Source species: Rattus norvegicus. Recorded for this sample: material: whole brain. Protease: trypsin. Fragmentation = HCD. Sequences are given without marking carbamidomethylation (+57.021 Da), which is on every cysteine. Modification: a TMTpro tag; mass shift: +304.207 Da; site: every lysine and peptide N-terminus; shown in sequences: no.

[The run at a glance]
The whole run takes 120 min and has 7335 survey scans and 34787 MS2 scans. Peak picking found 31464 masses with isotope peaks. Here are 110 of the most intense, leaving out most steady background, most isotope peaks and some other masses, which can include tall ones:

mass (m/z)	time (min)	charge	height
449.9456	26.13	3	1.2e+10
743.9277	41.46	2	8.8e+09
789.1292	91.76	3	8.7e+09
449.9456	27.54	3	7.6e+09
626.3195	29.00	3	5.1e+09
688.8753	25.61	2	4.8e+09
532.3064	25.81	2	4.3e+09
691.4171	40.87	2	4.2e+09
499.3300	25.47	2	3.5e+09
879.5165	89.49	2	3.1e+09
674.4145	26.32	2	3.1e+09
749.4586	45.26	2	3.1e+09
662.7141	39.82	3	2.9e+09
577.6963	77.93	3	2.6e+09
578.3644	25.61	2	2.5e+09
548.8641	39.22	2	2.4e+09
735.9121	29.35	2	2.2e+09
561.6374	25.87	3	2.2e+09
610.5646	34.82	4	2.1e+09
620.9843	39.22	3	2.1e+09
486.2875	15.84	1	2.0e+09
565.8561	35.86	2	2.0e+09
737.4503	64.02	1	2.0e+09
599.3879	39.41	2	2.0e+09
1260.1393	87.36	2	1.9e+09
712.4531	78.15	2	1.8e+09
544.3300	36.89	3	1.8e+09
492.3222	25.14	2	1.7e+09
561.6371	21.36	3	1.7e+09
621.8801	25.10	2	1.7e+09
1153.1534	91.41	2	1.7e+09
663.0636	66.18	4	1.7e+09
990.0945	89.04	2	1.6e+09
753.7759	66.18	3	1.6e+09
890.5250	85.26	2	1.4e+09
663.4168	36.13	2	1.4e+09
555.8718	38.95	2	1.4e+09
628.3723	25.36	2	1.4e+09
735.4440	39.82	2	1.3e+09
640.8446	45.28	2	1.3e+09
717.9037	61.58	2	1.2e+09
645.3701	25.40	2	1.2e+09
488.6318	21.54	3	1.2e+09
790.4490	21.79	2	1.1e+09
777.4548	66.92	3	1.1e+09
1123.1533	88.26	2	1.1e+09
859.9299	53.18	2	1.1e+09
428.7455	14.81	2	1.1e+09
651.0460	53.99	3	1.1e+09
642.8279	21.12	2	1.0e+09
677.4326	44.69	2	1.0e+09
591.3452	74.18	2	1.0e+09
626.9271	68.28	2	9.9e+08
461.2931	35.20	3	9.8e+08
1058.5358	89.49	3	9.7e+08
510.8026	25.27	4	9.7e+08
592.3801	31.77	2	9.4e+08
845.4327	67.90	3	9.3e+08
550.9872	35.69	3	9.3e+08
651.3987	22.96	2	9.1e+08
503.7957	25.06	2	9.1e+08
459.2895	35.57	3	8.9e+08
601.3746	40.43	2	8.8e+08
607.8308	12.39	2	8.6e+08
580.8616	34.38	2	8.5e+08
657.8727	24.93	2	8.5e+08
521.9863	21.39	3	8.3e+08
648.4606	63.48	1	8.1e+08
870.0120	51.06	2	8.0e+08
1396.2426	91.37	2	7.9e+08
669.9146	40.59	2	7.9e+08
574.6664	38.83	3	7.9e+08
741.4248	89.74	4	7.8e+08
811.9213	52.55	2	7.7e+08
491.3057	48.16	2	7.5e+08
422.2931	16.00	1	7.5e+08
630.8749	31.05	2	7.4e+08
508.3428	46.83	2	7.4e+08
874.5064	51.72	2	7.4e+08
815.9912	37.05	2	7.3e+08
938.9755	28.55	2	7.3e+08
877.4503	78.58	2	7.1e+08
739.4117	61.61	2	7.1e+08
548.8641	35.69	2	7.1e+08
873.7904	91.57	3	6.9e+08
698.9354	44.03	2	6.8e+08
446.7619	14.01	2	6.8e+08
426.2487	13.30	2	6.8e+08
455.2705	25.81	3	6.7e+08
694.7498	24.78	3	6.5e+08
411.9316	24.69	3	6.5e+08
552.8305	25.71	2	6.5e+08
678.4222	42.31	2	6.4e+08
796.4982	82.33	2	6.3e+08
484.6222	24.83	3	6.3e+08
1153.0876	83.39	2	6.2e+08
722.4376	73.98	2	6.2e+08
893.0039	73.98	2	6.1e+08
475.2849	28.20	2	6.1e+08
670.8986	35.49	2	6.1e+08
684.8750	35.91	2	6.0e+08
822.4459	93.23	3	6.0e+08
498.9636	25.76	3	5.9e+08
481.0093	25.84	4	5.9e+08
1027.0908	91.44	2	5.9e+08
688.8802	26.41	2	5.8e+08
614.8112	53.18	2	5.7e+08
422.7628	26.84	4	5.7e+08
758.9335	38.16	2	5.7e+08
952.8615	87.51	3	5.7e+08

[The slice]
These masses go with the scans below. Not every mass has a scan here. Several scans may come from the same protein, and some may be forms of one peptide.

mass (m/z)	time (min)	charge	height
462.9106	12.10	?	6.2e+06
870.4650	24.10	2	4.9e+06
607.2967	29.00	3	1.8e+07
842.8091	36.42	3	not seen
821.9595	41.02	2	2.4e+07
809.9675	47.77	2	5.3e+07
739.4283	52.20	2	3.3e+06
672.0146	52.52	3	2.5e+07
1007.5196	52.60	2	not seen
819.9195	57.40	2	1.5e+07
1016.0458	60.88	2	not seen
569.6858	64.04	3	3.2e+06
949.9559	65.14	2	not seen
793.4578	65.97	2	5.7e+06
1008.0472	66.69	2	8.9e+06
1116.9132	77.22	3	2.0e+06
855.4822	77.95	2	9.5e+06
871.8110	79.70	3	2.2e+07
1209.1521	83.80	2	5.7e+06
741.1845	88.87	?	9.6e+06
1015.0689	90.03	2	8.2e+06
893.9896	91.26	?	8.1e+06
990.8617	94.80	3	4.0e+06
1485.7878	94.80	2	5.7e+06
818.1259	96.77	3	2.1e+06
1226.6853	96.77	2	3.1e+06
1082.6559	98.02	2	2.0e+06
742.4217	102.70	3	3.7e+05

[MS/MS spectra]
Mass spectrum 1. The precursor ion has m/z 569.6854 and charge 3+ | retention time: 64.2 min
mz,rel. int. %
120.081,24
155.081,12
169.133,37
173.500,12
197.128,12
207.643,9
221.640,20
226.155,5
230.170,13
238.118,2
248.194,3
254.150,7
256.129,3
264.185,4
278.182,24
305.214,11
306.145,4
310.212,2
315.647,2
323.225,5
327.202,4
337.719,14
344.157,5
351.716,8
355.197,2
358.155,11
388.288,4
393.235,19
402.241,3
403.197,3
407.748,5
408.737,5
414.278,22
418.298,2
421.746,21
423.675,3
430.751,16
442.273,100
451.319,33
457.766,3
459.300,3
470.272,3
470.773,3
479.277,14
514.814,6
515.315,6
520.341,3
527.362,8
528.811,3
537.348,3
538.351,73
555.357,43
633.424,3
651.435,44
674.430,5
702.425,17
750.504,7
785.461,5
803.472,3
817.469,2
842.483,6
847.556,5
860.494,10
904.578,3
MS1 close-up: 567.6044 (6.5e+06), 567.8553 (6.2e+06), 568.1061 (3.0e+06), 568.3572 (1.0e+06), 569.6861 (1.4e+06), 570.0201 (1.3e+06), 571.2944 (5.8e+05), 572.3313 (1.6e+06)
Top candidate: HLFTGPVLSK
How sure: firm
Source protein: Fumarylacetoacetase (Fah, P25093)
Assigned peaks: b1+ 442.273, y2+ 538.351, y3+ 651.435, b2+ 555.357, int(PV-CO) 169.133, y1+ 451.319, Imm-F 120.081, b2++ 278.182, a1+ 414.278, b5-H2O++ 421.746, b1++ 221.640, b4-H2O++ 393.235, b3+ 702.425, b5++ 430.751, b6++ 479.277, int(GP) 155.081, int(PV) 197.128, whole tag 305.214, b5+ 860.494, b3++ 351.716, a2+ 527.362, y4+ 750.504, int(GPV) 254.150, b5-H2O+ 842.483, b4-H2O+ 785.461, y5+ 847.556, a3+ 674.430, int(FTG) 306.145, b4+ 803.472, b6-H2O++ isotope 470.773, y6+ 904.578, b2-H2O+ 537.348, int(TGP) 256.129, y2-H2O+ 520.341, b4++ 402.241, b6-H2O++ 470.272, b7++ 528.811, y3-H2O+ 633.424, int(FTGP) 403.197, int(PVL) 310.212, int(TGPV) 355.197, int(TGP-H2O) 238.118

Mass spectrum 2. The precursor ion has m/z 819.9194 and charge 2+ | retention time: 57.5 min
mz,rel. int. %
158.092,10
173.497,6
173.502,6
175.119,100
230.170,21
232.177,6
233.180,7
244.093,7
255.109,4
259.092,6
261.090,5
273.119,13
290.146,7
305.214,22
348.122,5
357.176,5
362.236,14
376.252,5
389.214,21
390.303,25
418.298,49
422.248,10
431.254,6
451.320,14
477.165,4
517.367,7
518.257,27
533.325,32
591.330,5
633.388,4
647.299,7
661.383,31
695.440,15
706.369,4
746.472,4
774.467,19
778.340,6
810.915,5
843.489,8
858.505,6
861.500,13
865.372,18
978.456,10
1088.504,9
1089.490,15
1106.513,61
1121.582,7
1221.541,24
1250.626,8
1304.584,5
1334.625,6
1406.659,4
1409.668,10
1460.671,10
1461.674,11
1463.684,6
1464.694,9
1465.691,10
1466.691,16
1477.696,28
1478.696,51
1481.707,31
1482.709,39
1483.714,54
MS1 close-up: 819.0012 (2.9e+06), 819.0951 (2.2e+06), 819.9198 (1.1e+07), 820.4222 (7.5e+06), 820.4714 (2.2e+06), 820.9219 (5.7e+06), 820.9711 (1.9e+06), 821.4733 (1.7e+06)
Top candidate: IDQISMEEVDR
How sure: firm
Source protein: Developmentally-regulated GTP-binding protein 2 (Drg2, A6HF46)
Assigned peaks: y1+ 175.119, y9+ 1106.513, b1+ 418.298, b2+ 533.325, b3+ 661.383, y4+ 518.257, a1+ 390.303, y10+ 1221.541, whole tag 305.214, y3+ 389.214, b4+ 774.467, y7+ 865.372, y9-NH3+ 1089.490, b5+ 861.500, y2-NH3+ 273.119, y1-NH3+ 158.092, y8+ 978.456, y9-H2O+ 1088.504, b5-H2O+ 843.489, b8+ 1250.626, y2+ 290.146, int(DQ) 244.093, y5+ 647.299, b7+ 1121.582, y6+ 778.340, int(EE) 259.092, precursor-H2O++ 810.915, int(DQI) 357.176, int(ME) 261.090, int(SME) 348.122, int(SMEE) 477.165, a3+ 633.388, a4+ 746.472

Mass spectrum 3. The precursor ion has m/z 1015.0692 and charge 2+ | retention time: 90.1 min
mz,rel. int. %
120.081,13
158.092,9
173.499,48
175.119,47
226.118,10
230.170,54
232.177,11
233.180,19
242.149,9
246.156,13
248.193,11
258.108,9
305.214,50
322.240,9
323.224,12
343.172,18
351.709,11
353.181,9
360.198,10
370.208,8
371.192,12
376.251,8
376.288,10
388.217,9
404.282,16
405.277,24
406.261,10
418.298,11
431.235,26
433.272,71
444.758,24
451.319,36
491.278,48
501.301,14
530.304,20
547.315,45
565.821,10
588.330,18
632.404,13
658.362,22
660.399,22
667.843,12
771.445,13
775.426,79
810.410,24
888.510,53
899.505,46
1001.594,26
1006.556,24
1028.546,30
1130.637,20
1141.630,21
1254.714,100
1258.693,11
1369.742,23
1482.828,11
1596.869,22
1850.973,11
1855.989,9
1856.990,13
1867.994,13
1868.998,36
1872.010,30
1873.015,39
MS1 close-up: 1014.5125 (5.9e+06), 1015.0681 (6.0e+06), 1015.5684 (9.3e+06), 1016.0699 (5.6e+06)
Top candidate: QNLDLLEQLQVANAR
How sure: firm
Source protein: TBC1 domain family member 1 (Tbc1d1, A0A8I5ZMX5)
Assigned peaks: y11+ 1254.714, b4+ 775.426, b1+ 433.272, b5+ 888.510, whole tag 305.214, y1+ 175.119, y8+ 899.505, b2+ 547.315, y9+ 1028.546, b6+ 1001.594, y4+ 431.235, a1+ 405.277, precursor-NH3++ 1006.556, y12+ 1369.742, y14+ 1596.869, b3+ 660.399, y6+ 658.362, y10+ 1141.630, b7+ 1130.637, y5+ 530.304, y3-NH3+ 343.172, y7+ 771.445, a3+ 632.404, y2+ 246.156, int(LEQ) 371.192, b8+ 1258.693, y13+ 1482.828, y3+ 360.198, int(QL) 242.149, y1-NH3+ 158.092, int(EQ) 258.108, int(LEQ-H2O) 353.181, int(QLQ) 370.208

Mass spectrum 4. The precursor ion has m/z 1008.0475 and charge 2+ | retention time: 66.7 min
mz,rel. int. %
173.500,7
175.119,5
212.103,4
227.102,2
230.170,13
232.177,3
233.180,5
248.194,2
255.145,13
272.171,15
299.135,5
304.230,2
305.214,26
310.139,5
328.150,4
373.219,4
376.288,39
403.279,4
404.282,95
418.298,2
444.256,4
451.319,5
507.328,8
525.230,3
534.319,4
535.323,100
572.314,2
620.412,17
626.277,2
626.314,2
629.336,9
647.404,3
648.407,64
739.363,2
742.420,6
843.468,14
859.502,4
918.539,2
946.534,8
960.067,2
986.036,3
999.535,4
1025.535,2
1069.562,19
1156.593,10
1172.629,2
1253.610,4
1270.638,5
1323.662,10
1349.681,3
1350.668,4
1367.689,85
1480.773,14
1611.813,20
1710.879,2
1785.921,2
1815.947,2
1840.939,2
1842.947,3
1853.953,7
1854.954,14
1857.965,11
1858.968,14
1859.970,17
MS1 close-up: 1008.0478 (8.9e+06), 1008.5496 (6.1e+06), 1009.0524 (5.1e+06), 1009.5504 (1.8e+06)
Top candidate: VMLPNSPETLGQATPR
How sure: firm
Source protein: Elongation factor 1-delta (Eef1d, A0A8I6GJH3)
Assigned peaks: b2+ 535.323, b1+ 404.282, y13+ 1367.689, b3+ 648.407, a1+ 376.288, whole tag 305.214, y15+ 1611.813, y10+ 1069.562, a3+ 620.412, y2+ 272.171, y14+ 1480.773, y8+ 843.468, y2-NH3+ 255.145, y11+ 1156.593, y6+ 629.336, b6+ 946.534, a2+ 507.328, y7+ 742.420, y12+ 1270.638, y1+ 175.119, int(PNS) 299.135, int(PET-H2O) 310.139, b5+ 859.502, y13-NH3+ 1350.668, y3+ 373.219, y12-NH3+ 1253.610, int(PN) 212.103, y4+ 444.256, int(PET) 328.150, precursor-NH3++ 999.535, int(PNSPE) 525.230, y13-H2O+ 1349.681, int(PE) 227.102, y5+ 572.314, int(PNSPET) 626.277, b8+ 1172.629, int(PETLGQ) 626.314, a6+ 918.539

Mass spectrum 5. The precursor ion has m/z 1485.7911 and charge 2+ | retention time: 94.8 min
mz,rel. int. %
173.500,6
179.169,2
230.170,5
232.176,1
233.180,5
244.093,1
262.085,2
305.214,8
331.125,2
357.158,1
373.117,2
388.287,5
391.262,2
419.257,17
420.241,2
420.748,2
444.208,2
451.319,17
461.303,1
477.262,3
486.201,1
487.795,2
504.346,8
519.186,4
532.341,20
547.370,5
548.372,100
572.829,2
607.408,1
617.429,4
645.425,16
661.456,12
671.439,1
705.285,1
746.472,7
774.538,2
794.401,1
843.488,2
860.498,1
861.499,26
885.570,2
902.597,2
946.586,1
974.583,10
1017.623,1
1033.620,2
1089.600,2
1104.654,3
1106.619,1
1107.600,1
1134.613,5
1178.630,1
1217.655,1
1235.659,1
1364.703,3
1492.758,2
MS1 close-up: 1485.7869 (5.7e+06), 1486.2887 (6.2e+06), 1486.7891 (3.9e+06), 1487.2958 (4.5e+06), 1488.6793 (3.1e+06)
Top candidate: NLITDICTEQCTLSDQLLPK
How sure: firm
Source protein: Nck-associated protein 1 (Nckap1, P55161)
Assigned peaks: y2+ 548.372, b5+ 861.499, b2+ 532.341, y1+ 451.319, b1+ 419.257, b3+ 645.425, y3+ 661.456, b6+ 974.583, a2+ 504.346, whole tag 305.214, b4+ 746.472, b7+ 1134.613, a3+ 617.429, int(CTEQ) 519.186, b9+ 1364.703, y7+ 1104.654, a1+ 391.262, y4+ 774.538, y5+ 902.597, int(CT) 262.085, y5-NH3+ 885.570, int(LSDQ) 444.208, int(SDQ) 331.125, b10+ 1492.758, b5-H2O+ 843.488, int(DQ) 244.093, b8+ 1235.659, a6+ 946.586, a7+ 1106.619, y6+ 1017.623, b8-H2O+ 1217.655

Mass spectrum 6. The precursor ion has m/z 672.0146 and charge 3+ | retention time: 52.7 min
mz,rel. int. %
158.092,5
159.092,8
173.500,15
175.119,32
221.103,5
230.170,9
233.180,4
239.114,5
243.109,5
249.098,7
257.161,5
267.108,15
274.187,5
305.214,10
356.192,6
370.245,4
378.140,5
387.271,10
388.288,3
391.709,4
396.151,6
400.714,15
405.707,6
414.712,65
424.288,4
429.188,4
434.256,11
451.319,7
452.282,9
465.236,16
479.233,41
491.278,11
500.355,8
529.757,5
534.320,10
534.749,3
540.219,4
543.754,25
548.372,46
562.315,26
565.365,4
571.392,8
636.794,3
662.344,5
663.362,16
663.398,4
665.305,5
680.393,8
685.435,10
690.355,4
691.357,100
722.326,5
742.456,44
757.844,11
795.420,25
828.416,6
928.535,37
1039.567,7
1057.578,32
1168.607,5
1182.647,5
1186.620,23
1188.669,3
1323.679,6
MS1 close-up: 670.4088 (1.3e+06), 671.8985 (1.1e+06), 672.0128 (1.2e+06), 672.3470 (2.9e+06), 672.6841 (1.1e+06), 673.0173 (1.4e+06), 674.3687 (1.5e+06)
Top candidate: EGAEHEEWGNAILVR
How sure: firm
Source protein: Peptidylglycine alpha-amidating monooxygenase (Pam, P14925)
Assigned peaks: b4+ 691.357, b5++ 414.712, y7+ 742.456, b6++ 479.233, y8+ 928.535, y1+ 175.119, y9+ 1057.578, b3+ 562.315, b7++ 543.754, y10+ 1186.620, a4+ 663.362, int(EH) 267.108, b11++ 757.844, b1+ 434.256, b2+ 491.278, whole tag 305.214, y6+ 685.435, a3+ 534.320, y3+ 387.271, y5+ 571.392, Imm-W 159.092, y4+ 500.355, y9-H2O+ 1039.567, int(EH-H2O) 249.098, b5-H2O++ 405.707, y11+ 1323.679, b5+ 828.416, int(EHE) 396.151, int(GNAI) 356.192, y10-H2O+ 1168.607, b10++ 722.326, b9++ 665.305, y2-NH3+ 257.161, int(EHE-H2O) 378.140, y1-NH3+ 158.092, int(EH-CO) 239.114, int(GNA) 243.109, y2+ 274.187, y11++ 662.344, y3-NH3+ 370.245, int(WGNA) 429.188, b8++ 636.794, b7-H2O++ 534.749

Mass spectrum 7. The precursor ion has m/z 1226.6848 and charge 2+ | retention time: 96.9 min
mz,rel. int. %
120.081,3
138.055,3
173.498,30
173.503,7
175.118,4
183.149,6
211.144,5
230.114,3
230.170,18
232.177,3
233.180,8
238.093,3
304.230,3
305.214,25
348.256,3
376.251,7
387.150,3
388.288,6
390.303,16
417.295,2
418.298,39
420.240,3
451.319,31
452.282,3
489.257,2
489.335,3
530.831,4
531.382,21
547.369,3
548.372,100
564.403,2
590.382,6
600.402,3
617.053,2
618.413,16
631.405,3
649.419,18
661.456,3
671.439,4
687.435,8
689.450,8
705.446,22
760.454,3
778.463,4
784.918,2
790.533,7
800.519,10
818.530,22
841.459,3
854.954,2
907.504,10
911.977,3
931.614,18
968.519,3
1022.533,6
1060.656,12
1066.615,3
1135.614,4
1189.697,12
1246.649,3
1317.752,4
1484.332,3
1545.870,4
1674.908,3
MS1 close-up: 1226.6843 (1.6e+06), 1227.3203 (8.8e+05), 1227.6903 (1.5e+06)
Top candidate: LLSSILEEQLDEETPK
How sure: firm
Source protein: Sacsin (Sacs, D4A1D3)
Assigned peaks: y2+ 548.372, b1+ 418.298, y1+ 451.319, whole tag 305.214, b4+ 705.446, b5+ 818.530, b2+ 531.382, b6+ 931.614, y3+ 649.419, a1+ 390.303, b3+ 618.413, b7+ 1060.656, b8+ 1189.697, y5+ 907.504, b5-H2O+ 800.519, b4-H2O+ 687.435, a5+ 790.533, y6+ 1022.533, y4+ 778.463, b9+ 1317.752, y7+ 1135.614, b11+ 1545.870, b12+ 1674.908, y8-NH3+ 1246.649, y4-H2O+ 760.454, int(EEQ) 387.150, b3-H2O+ 600.402, y3-H2O+ 631.405

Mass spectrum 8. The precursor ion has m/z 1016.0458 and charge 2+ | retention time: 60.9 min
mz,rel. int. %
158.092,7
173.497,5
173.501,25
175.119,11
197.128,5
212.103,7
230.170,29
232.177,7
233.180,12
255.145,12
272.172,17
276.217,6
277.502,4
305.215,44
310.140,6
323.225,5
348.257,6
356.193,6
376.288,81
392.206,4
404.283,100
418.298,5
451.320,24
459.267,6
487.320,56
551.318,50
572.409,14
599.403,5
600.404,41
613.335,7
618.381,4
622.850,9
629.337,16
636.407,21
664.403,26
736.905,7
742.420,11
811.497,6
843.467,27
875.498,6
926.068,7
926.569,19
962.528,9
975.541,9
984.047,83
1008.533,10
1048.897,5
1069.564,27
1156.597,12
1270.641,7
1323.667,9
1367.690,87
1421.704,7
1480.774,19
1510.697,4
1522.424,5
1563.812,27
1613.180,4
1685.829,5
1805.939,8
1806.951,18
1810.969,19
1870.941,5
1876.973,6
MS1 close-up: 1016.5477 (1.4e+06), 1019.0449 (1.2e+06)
Compared with scan 4, this peptide measures about 16.00 Da heavier. Shared peaks include that scan's y6+, y7+, y8+, y10+, y11+, y12+, y13+ and y14+. Moved by the same mass: scan 4's b2+ to 551.318, b3+ to 664.403, b5+ to 875.498, b6+ to 962.528.
Top candidate: VM(+15.99)LPNSPETLGQATPR
How sure: firm
Source protein: Elongation factor 1-delta (Eef1d, A0A8I6GJH3)
Assigned peaks: b1+ 404.283, y13+ 1367.690, precursor-CH4SO++ 984.047, a1+ 376.288, b2-CH4SO+ 487.320, b2+ 551.318, whole tag 305.215, b3-CH4SO+ 600.404, y15-CH4SO+ 1563.812, y8+ 843.467, y10+ 1069.564, b3+ 664.403, a3+ 636.407, y14+ 1480.774, y2+ 272.172, y6+ 629.337, y11+ 1156.597, y2-NH3+ 255.145, y1+ 175.119, y7+ 742.420, b6+ 962.528, y12+ 1270.641, int(PN) 212.103, y1-NH3+ 158.092, b5-CH4SO+ 811.497, y3-NH3+ 356.193, b5+ 875.498

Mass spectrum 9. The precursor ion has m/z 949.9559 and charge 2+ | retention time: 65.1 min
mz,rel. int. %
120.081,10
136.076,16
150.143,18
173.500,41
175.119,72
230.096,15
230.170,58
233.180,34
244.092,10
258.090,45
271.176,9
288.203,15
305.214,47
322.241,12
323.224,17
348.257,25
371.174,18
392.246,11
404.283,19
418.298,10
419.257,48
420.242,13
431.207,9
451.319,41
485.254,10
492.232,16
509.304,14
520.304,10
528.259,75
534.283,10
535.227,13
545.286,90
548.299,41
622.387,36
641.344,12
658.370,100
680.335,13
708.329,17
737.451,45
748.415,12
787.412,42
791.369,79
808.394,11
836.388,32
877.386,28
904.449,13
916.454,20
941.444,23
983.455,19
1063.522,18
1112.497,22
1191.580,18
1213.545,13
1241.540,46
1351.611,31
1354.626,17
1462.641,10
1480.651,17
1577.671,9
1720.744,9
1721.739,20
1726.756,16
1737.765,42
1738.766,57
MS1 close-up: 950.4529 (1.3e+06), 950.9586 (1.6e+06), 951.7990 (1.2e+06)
Top candidate: NECQFEELPCLR
How sure: firm
Source protein: TNF receptor-associated factor (Traf3, A0A0G2K7X2)
Assigned peaks: y5+ 658.370, y4+ 545.286, y4-NH3+ 528.259, y1+ 175.119, b1+ 419.257, whole tag 305.214, b7+ 1241.540, int(PC) 258.090, y6+ 787.412, b2+ 548.299, b4+ 836.388, y10+ 1351.611, precursor-NH3++ 941.444, b6+ 1112.497, y7+ 916.454, b5+ 983.455, y8+ 1063.522, int(LPC) 371.174, y9+ 1191.580, b8+ 1354.626, y11+ 1480.651, b3+ 708.329, y2+ 288.203, int(PC-CO) 230.096, a7+ 1213.545, a3+ 680.335, y5-NH3+ 641.344, a4+ 808.394, a2+ 520.304, Imm-F 120.081, y11-H2O+ 1462.641, y3-NH3+ 431.207, y2-NH3+ 271.176

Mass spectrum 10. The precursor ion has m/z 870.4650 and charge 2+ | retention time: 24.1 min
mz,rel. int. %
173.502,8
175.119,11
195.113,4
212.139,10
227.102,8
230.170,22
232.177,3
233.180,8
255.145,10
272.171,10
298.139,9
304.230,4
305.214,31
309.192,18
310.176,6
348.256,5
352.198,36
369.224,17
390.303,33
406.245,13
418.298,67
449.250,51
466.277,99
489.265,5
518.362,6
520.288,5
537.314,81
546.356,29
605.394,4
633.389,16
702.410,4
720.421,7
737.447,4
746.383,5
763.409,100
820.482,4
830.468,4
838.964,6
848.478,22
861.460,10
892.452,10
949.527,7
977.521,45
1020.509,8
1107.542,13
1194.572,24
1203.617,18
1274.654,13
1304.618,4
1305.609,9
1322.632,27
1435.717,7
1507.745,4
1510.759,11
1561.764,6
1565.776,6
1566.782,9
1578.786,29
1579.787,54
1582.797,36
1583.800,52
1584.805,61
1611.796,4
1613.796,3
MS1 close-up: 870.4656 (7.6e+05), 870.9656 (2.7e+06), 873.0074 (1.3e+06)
Top candidate: LQSSQEPEAPPPR
How sure: firm
Source protein: Melanoma-associated antigen D1 (Maged2, A0A0G2K8U1)
Assigned peaks: y7+ 763.409, y4+ 466.277, y5+ 537.314, b1+ 418.298, y4-NH3+ 449.250, b6+ 977.521, y3-NH3+ 352.198, a1+ 390.303, whole tag 305.214, b2+ 546.356, y12+ 1322.632, y11+ 1194.572, b5+ 848.478, b8+ 1203.617, y3+ 369.224, b3+ 633.389, b9+ 1274.654, y10+ 1107.542, y1+ 175.119, y2-NH3+ 255.145, y8+ 892.452, precursor-H2O++ 861.460, y2+ 272.171, int(PEA) 298.139, y12-NH3+ 1305.609, int(EP) 227.102, y9+ 1020.509, a6+ 949.527, b4+ 720.421, a2+ 518.362, y7-NH3+ 746.383, y5-NH3+ 520.288, int(PP) 195.113, b5-H2O+ 830.468, y12-H2O+ 1304.618, a5+ 820.482, b4-H2O+ 702.410, a3+ 605.394

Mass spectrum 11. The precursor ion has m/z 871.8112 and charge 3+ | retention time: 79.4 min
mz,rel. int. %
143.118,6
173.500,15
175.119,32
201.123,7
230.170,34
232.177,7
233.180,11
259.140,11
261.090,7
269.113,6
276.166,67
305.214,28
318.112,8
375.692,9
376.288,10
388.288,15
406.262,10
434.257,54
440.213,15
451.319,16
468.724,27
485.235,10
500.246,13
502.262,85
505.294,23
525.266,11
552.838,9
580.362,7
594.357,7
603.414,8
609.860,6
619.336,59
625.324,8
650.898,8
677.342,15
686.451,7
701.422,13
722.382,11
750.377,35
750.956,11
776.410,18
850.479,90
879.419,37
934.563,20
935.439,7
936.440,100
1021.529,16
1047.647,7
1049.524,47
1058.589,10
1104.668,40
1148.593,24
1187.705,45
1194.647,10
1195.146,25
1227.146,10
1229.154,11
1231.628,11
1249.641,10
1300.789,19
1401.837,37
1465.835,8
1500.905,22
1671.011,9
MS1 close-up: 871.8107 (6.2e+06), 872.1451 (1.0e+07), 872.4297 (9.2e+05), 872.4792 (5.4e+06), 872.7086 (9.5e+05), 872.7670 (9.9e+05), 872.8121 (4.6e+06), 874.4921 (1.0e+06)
Top candidate: EANMEGIVTIM(+15.99)GLKPETR
How sure: firm
Source protein: Neural cell adhesion molecule 1 (Ncam1, P13596)
Assigned peaks: b6+ 936.440, precursor-CH4SO+++ 850.479, y4+ 502.262, y2+ 276.166, b3+ 619.336, b1+ 434.257, b7+ 1049.524, y8-CH4SO+ 1187.705, y7+ 1104.668, b5+ 879.419, y10-CH4SO+ 1401.837, b4+ 750.377, y1+ 175.119, whole tag 305.214, b8+ 1148.593, b2+ 505.294, y11-CH4SO+ 1500.905, y5+ 934.563, y9-CH4SO+ 1300.789, a7+ 1021.529, a4+ 722.382, y2-NH3+ 259.140, b9-H2O+ 1231.628, a1+ 406.262, y4-NH3+ 485.235, b9+ 1249.641, y7++ 552.838, y13-CH4SO+ 1671.011, y10+ 1465.835, int(GLK) 603.414, int(MEG) 318.112, int(VT) 201.123, y6+ 1047.647, int(ME) 261.090

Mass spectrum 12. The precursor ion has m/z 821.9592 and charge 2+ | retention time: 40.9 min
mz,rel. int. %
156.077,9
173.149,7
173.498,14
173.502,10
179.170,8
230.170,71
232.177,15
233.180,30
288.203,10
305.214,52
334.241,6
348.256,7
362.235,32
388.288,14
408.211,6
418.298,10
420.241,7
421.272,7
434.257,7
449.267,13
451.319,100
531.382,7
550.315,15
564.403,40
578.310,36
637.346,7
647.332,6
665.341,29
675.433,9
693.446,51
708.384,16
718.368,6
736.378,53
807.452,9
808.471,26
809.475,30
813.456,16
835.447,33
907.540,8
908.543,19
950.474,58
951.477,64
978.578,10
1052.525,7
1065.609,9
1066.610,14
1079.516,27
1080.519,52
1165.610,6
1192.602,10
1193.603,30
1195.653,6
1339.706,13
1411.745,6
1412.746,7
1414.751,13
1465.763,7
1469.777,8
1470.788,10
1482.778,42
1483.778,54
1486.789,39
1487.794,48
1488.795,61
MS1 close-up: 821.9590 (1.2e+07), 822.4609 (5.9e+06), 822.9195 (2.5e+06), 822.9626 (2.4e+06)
Top candidate: GSESAVDELK
How sure: firm
Source protein: Shootin-1 (Shtn1, A0MZ67)
Assigned peaks: y1+ 451.319, b7+ isotope 951.477, b7+ 950.474, b5+ 736.378, whole tag 305.214, y3+ 693.446, y2+ 564.403, b3+ 578.310, b6+ 835.447, b1+ 362.235, b4+ 665.341, b8+ 1079.516, y4+ 808.471, a5+ 708.384, a3+ 550.315, b2+ 449.267, b9+ 1192.602, y6+ 978.578, y3-H2O+ 675.433, a6+ 807.452, y7+ 1065.609, y5+ 907.540, a4+ 637.346, a2+ 421.272, a1+ 334.241, b5-H2O+ 718.368, b4-H2O+ 647.332

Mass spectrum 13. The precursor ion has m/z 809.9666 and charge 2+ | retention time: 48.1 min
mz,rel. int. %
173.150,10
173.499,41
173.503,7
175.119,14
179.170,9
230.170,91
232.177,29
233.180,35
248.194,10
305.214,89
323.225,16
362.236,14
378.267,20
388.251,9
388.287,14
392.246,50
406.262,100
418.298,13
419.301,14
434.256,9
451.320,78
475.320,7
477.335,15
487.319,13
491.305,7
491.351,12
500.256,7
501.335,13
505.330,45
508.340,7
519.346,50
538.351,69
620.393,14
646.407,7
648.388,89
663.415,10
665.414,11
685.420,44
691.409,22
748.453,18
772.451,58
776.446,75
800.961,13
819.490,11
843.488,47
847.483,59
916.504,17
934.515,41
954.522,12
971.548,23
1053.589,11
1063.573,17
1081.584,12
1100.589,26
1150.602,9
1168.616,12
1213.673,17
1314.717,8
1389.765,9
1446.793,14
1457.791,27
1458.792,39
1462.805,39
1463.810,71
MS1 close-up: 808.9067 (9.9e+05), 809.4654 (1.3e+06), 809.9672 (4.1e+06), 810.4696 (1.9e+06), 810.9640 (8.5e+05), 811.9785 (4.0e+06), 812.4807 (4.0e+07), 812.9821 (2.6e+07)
Top candidate: TLEQASFSK
How sure: firm
Source protein: Methyltransferase like 7A, isoform CRA_a (Mettl7a, A6KCI6)
Assigned peaks: b1+ 406.262, b3+ 648.388, whole tag 305.214, y1+ 451.320, b4+ 776.446, y2+ 538.351, b5+ 847.483, y4+ 772.451, b2+ 519.346, y5+ 843.488, y3+ 685.420, b6+ 934.515, y7+ 1100.589, y6+ 971.548, a1+ 378.267, a4+ 748.453, y8+ 1213.673, b6-H2O+ 916.504, b7-H2O+ 1063.573, a3+ 620.393, b2-H2O+ 501.335, precursor-H2O++ 800.961, a2+ 491.351, b7+ 1081.584, b8+ 1168.616, y6-NH3+ 954.522, a7+ 1053.589, a5+ 819.490, b8-H2O+ 1150.602

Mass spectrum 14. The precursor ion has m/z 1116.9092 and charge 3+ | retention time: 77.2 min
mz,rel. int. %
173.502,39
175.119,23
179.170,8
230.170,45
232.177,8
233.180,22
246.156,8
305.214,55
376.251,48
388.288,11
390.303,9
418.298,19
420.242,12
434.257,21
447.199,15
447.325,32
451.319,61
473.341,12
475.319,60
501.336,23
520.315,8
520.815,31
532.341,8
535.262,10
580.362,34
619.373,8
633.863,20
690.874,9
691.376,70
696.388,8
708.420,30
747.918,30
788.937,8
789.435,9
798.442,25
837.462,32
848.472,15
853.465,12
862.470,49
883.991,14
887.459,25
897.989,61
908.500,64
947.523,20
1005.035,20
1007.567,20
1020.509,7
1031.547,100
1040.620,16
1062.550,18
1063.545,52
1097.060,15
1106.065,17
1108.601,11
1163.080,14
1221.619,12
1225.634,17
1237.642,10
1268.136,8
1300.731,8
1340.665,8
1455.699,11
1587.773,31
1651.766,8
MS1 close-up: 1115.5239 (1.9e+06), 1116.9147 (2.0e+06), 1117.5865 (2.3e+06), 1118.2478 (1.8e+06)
Top candidate: ESSKPEDLTQAVDDSMVAEQEK
How sure: firm
Source protein: InaD-like protein (Patj, F1MAD2)
Assigned peaks: b7++ 691.376, y5+ 908.500, b11++ 897.989, y1+ 451.319, whole tag 305.214, b10++ 862.470, y2+ 580.362, y4+ 837.462, b4++ 520.815, b8++ 747.918, y3+ 708.420, b9++ 798.442, b1+ 434.257, b6++ 633.863, b12++ 947.523, y6+ 1007.567, b13++ 1005.035, b14++ 1062.550, b15++ 1106.065, y8+ 1225.634, b4+ 1040.620, b15-H2O++ 1097.060, b16-NH3++ 1163.080, b10-H2O++ 853.465, y10+ 1455.699, b9-H2O++ 789.435, y9+ 1340.665

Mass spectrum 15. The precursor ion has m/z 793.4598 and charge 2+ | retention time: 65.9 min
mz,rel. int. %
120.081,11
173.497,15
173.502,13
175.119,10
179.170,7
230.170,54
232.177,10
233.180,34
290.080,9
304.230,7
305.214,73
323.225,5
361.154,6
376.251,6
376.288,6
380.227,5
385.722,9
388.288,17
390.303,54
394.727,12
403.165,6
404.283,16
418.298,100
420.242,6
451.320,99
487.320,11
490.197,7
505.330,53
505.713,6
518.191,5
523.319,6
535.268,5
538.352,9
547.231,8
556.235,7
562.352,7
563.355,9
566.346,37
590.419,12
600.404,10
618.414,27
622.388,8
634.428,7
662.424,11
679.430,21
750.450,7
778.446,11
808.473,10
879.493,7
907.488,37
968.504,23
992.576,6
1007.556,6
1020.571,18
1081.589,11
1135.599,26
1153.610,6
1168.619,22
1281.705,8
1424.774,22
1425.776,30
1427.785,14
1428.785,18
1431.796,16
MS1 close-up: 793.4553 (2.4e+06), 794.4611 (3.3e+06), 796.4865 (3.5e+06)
Top candidate: ISICEIDK
How sure: firm
Source protein: Sacsin (Sacs, D4A1D3)
Assigned peaks: b1+ 418.298, y1+ 451.320, whole tag 305.214, a1+ 390.303, b2+ 505.330, y2+ 566.346, b5+ 907.488, b3+ 618.414, b7+ 1135.599, y5+ 968.504, y7+ 1168.619, y3+ 679.430, b6+ 1020.571, a3+ 590.419, y6+ 1081.589, b4+ 778.446, b2-H2O+ 487.320, y4+ 808.473, b3-H2O+ 600.404, int(CE) 290.080, a5+ 879.493, int(SICE) 490.197, a4+ 750.450, int(SIC) 361.154, a6+ 992.576, int(ICE) 403.165, int(CEID) 518.191

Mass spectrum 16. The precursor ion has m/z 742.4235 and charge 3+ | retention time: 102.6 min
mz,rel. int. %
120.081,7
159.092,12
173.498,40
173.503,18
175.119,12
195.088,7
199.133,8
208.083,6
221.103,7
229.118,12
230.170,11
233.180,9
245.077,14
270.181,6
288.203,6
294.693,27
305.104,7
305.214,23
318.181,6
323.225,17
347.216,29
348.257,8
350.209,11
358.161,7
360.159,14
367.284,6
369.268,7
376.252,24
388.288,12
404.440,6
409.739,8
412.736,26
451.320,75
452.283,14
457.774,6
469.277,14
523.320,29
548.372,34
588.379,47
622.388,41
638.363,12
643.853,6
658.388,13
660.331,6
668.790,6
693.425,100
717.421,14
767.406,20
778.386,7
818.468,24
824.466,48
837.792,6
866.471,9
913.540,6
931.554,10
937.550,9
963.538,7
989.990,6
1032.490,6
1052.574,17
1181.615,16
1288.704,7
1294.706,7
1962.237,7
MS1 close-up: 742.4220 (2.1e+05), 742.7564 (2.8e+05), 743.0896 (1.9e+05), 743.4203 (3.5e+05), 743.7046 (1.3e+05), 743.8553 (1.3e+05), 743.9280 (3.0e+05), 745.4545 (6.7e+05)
Top candidate: AFVAMLDELLTEHK
How sure: firm
Source protein: Cytochrome P450 2D4 (Cyp2d4, Q64680)
Assigned peaks: b4+ 693.425, y1+ 451.320, b5+ 824.466, y2+ 588.379, b3+ 622.388, b2+ 523.320, y2++ 294.693, b1+ 376.252, y4+ 818.468, whole tag 305.214, b7+ 1052.574, b8+ 1181.615, int(MLD) 360.159, y3+ 717.421, int(DE) 245.077, int(LD) 229.118, y3-H2O++ 350.209, y5+ 931.554, b6+ 937.550, a1+ 348.257, y4++ 409.739, Imm-F 120.081, y8+ 1288.704, int(LDE) 358.161, b9+ 1294.706, y5-H2O+ 913.540, int(FVA) 318.181

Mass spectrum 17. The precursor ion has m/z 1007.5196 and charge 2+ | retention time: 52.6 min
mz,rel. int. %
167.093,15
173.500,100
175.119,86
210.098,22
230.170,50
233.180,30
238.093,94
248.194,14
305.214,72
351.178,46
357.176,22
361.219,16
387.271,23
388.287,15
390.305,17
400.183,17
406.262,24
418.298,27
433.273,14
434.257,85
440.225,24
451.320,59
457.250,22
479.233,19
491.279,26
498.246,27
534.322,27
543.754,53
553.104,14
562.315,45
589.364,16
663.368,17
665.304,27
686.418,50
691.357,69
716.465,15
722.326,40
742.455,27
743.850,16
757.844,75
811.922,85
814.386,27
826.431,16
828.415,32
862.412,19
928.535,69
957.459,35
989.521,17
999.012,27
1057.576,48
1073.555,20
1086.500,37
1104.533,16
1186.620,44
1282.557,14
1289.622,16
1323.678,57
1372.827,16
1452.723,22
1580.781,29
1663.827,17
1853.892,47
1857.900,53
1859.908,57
The same neutral mass as scan 6, in a different charge state and at about the same time. Shared peaks include that scan's b11++, y1+, y3+, y7+, y8+, y9+, y10+ and y11+.
Top candidate: EGAEHEEWGNAILVR
How sure: firm
Source protein: Peptidylglycine alpha-amidating monooxygenase (Pam, P14925)
Assigned peaks: y1+ 175.119, b1+ 434.257, b11++ 757.844, whole tag 305.214, b4+ 691.357, y8+ 928.535, y11+ 1323.678, b7++ 543.754, y9+ 1057.576, b3+ 562.315, y10+ 1186.620, b10++ 722.326, b7+ 1086.500, b6+ 957.459, b5+ 828.415, y14+ 1580.781, a3+ 534.322, precursor-NH3++ 999.012, y7+ 742.455, b12++ 814.386, b9++ 665.304, b2+ 491.279, a1+ 406.262, y3+ 387.271, y12+ 1452.723, b13-NH3++ 862.412

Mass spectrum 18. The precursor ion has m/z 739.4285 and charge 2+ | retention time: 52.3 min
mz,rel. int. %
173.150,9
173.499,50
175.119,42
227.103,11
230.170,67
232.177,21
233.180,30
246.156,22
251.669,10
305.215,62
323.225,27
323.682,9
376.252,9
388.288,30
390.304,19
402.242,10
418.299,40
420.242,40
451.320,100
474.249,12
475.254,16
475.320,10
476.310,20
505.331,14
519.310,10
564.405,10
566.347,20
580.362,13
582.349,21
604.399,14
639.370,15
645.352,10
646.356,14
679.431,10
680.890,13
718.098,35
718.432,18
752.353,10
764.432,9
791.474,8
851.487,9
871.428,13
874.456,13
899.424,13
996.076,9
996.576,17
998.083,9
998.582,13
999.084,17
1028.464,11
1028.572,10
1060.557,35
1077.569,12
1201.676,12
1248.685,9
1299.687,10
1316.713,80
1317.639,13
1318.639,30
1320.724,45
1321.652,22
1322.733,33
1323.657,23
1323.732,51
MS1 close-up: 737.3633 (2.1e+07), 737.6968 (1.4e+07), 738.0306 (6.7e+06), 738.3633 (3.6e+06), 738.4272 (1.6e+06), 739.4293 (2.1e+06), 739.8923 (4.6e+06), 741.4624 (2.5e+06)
Top candidate: ISVCQGQILR
How sure: good
Source protein: RCG53787 (Pdcd2l, A6JA87)
Assigned peaks: whole tag 305.215, y1+ 175.119, b1+ 418.299, y9+ 1060.557, a1+ 390.304, b2+ 505.331, b3+ 604.399, y7+ 874.456, b7+ 1077.569, b4+ 764.432

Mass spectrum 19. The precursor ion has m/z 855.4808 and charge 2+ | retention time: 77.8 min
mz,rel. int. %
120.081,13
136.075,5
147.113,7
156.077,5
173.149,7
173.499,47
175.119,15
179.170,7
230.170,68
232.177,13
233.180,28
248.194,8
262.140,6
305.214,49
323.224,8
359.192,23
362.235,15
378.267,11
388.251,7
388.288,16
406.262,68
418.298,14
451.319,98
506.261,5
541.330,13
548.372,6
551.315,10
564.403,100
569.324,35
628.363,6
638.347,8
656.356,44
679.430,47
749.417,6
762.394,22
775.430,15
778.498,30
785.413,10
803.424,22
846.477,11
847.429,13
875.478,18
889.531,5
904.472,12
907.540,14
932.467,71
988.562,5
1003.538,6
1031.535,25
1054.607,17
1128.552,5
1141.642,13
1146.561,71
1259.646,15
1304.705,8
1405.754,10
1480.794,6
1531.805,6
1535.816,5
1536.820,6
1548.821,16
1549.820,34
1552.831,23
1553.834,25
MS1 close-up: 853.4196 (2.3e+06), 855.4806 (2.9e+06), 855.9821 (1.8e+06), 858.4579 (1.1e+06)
Top candidate: TYSFEVDLK
How sure: firm
Source protein: SPARC-like protein 1 (Sparcl1, P24054)
Assigned peaks: y2+ 564.403, y1+ 451.319, b7+ 1146.561, b5+ 932.467, b1+ 406.262, whole tag 305.214, y3+ 679.430, b3+ 656.356, b2+ 569.324, y4+ 778.498, b6+ 1031.535, b4+ 803.424, y6+ 1054.607, a4+ 775.430, b8+ 1259.646, y5+ 907.540, y7+ 1141.642, Imm-F 120.081, a2+ 541.330, a5+ 904.472, a1+ 378.267, precursor-H2O++ 846.477, b2-H2O+ 551.315, b4-H2O+ 785.413, b3-H2O+ 638.347, y8+ 1304.705, a3+ 628.363, a6+ 1003.538, Imm-Y 136.075, y5-H2O+ 889.531, b7-H2O+ 1128.552

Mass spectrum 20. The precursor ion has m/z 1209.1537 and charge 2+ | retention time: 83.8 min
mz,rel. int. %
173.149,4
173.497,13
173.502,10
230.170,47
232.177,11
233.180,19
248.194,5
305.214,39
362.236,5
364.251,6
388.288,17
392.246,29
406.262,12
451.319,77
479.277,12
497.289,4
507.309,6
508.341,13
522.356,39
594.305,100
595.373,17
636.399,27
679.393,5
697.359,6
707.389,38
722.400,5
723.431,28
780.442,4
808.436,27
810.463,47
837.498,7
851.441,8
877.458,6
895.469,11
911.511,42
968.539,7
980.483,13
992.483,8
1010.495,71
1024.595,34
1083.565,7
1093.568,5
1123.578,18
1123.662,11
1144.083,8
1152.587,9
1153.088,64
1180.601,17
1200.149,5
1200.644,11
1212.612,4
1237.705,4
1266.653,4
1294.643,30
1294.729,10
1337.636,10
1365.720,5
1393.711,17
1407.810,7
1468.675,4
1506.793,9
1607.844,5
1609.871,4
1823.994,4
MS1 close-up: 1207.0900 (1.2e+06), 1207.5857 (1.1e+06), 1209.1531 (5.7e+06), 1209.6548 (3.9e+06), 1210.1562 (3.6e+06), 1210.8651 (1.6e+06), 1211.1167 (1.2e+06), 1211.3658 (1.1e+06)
Top candidate: SSDLTSDLGNVLTSSNAK
How sure: firm
Source protein: Acyl-CoA-binding domain-containing protein 5 (Acbd5, A0FKI7)
Assigned peaks: b3+ 594.305, y1+ 451.319, b7+ 1010.495, y5+ 810.463, y6+ 911.511, whole tag 305.214, y2+ 522.356, b4+ 707.389, y7+ 1024.595, b10+ 1294.643, b1+ 392.246, y4+ 723.431, y3+ 636.399, b5+ 808.436, b8+ 1123.578, b11+ 1393.711, b9+ 1180.601, b2+ 479.277, y8+ 1123.662, b6+ 895.469, precursor-NH3++ 1200.644, y10+ 1294.729, b12+ 1506.793, b7-H2O+ 992.483, y11+ 1407.810, b6-H2O+ 877.458, a1+ 364.251, precursor-H2O++ 1200.149, a11+ 1365.720, a4+ 679.393, b13+ 1607.844, y15+ 1823.994, a5+ 780.442, a10+ 1266.653, y13+ 1609.871, y9+ 1237.705

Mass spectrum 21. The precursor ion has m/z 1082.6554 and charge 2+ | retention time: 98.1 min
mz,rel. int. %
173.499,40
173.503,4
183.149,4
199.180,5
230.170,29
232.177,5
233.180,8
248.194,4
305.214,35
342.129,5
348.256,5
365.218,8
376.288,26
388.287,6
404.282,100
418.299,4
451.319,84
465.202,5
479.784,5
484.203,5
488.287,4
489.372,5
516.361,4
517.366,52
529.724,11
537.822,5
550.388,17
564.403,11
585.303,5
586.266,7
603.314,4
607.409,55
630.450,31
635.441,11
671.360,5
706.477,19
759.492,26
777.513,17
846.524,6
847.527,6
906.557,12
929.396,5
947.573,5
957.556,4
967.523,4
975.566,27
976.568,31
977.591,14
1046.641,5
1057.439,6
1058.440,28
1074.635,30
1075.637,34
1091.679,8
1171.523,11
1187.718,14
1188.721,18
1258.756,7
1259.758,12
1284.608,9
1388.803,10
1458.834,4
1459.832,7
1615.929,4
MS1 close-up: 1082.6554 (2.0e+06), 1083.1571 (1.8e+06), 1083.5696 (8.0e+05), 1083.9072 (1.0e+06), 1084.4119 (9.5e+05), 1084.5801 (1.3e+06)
Top candidate: VILESEVIAEAVGVK
How sure: firm
Source protein: NF-kappa-B-repressing factor (Nkrf, A0A0U1RRZ3)
Assigned peaks: b1+ 404.282, y1+ 451.319, y3+ 607.409, b2+ 517.366, whole tag 305.214, b7+ isotope 1075.637, b3+ 630.450, b6+ isotope 976.568, b7+ 1074.635, b6+ 975.566, a1+ 376.288, b4+ 759.492, y4+ 706.477, b8+ isotope 1188.721, y2+ 550.388, y5+ 777.513, y7+ 977.591, b8+ 1187.718, y6+ 906.557, y11-NH3+ 1388.803, b9+ 1258.756, b11+ isotope 1459.832, b5+ isotope 847.527, b5+ 846.524, a2+ 489.372, a6+ 947.573, a7+ 1046.641, b11+ 1458.834, b6-H2O+ 957.556

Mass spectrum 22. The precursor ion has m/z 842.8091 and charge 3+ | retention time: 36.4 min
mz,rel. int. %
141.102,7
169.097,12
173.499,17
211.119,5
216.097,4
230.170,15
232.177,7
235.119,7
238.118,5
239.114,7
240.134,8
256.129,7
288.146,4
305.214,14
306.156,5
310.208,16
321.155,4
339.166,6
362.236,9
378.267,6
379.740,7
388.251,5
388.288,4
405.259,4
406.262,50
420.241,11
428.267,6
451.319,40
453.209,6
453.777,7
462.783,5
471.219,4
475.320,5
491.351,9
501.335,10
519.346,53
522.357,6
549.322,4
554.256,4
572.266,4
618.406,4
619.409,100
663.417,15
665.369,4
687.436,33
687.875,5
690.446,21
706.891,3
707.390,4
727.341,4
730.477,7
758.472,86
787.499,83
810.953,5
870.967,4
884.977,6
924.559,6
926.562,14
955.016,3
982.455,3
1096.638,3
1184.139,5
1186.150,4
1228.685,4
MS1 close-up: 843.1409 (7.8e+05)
Top candidate: TLPAAPASTNTTATHPAPAK
How sure: firm
Source protein: Phosphatase and actin regulator 4 (Phactr4, A0A8I6AQY6)
Assigned peaks: y3+ 619.409, b5+ 758.472, y5+ 787.499, b2+ 519.346, b1+ 406.262, y1+ 451.319, b4+ 687.436, y4+ 690.446, y3++ 310.208, whole tag 305.214, b7+ 926.562, int(PA) 169.097, b2-H2O+ 501.335, a2+ 491.351, int(PAA) 240.134, int(PA-CO) 141.102, int(TH) 239.114, int(PAS) 256.129, a5+ 730.477, int(HP) 235.119, y6+ 924.559, y15++ 884.977, y2+ 522.357, a1+ 378.267, y6++ 462.783, int(TH-CO) 211.119, int(PAS-H2O) 238.118, int(HPA) 306.156, int(PASTNT) 572.266, b10+ 1228.685, int(PASTN) 471.219, y11++ isotope 707.390, int(TN) 216.097, y11++ 706.891, y8+ 1096.638

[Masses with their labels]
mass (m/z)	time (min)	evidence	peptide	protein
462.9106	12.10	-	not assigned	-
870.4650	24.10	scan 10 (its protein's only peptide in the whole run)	LQSSQEPEAPPPR	Maged2 (rests on one peptide)
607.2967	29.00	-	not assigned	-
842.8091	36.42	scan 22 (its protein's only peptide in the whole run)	TLPAAPASTNTTATHPAPAK	Phactr4 (rests on one peptide)
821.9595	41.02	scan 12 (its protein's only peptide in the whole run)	GSESAVDELK	Shtn1 (rests on one peptide)
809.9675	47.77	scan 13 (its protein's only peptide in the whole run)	TLEQASFSK	Mettl7a (rests on one peptide)
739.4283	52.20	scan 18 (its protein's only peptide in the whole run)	ISVCQGQILR	Pdcd2l (rests on one peptide)
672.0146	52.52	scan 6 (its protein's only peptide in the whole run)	EGAEHEEWGNAILVR	Pam (rests on one peptide)
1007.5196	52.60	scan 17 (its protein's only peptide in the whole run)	EGAEHEEWGNAILVR	Pam (rests on one peptide)
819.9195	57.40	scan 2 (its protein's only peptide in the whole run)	IDQISMEEVDR	Drg2 (rests on one peptide)
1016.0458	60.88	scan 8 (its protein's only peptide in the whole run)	VM(+15.99)LPNSPETLGQATPR	Eef1d (rests on one peptide)
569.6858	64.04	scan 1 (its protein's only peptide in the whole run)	HLFTGPVLSK	Fah (rests on one peptide)
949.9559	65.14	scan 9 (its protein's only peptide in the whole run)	NECQFEELPCLR	Traf3 (rests on one peptide)
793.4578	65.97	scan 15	ISICEIDK	Sacs
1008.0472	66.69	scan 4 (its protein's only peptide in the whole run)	VMLPNSPETLGQATPR	Eef1d (rests on one peptide)
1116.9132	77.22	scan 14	ESSKPEDLTQAVDDSMVAEQEK	Patj
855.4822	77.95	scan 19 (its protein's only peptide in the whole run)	TYSFEVDLK	Sparcl1 (rests on one peptide)
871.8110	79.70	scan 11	EANMEGIVTIM(+15.99)GLKPETR	Ncam1
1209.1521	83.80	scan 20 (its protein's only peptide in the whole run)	SSDLTSDLGNVLTSSNAK	Acbd5 (rests on one peptide)
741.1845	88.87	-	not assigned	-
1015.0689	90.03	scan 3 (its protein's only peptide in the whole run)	QNLDLLEQLQVANAR	Tbc1d1 (rests on one peptide)
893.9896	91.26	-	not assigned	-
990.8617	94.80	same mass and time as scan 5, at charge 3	NLITDICTEQCTLSDQLLPK	Nckap1
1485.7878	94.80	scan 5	NLITDICTEQCTLSDQLLPK	Nckap1
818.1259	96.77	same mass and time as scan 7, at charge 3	LLSSILEEQLDEETPK	Sacs
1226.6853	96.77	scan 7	LLSSILEEQLDEETPK	Sacs
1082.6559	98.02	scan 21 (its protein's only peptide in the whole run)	VILESEVIAEAVGVK	Nkrf (rests on one peptide)
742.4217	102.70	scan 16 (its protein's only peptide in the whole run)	AFVAMLDELLTEHK	Cyp2d4 (rests on one peptide)

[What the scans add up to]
- Scans 7 and 15: 2 peptides of Sacsin (Sacs, D4A1D3). These scans cover residues 2757-2764 and 3983-3998 of its 4590 residues.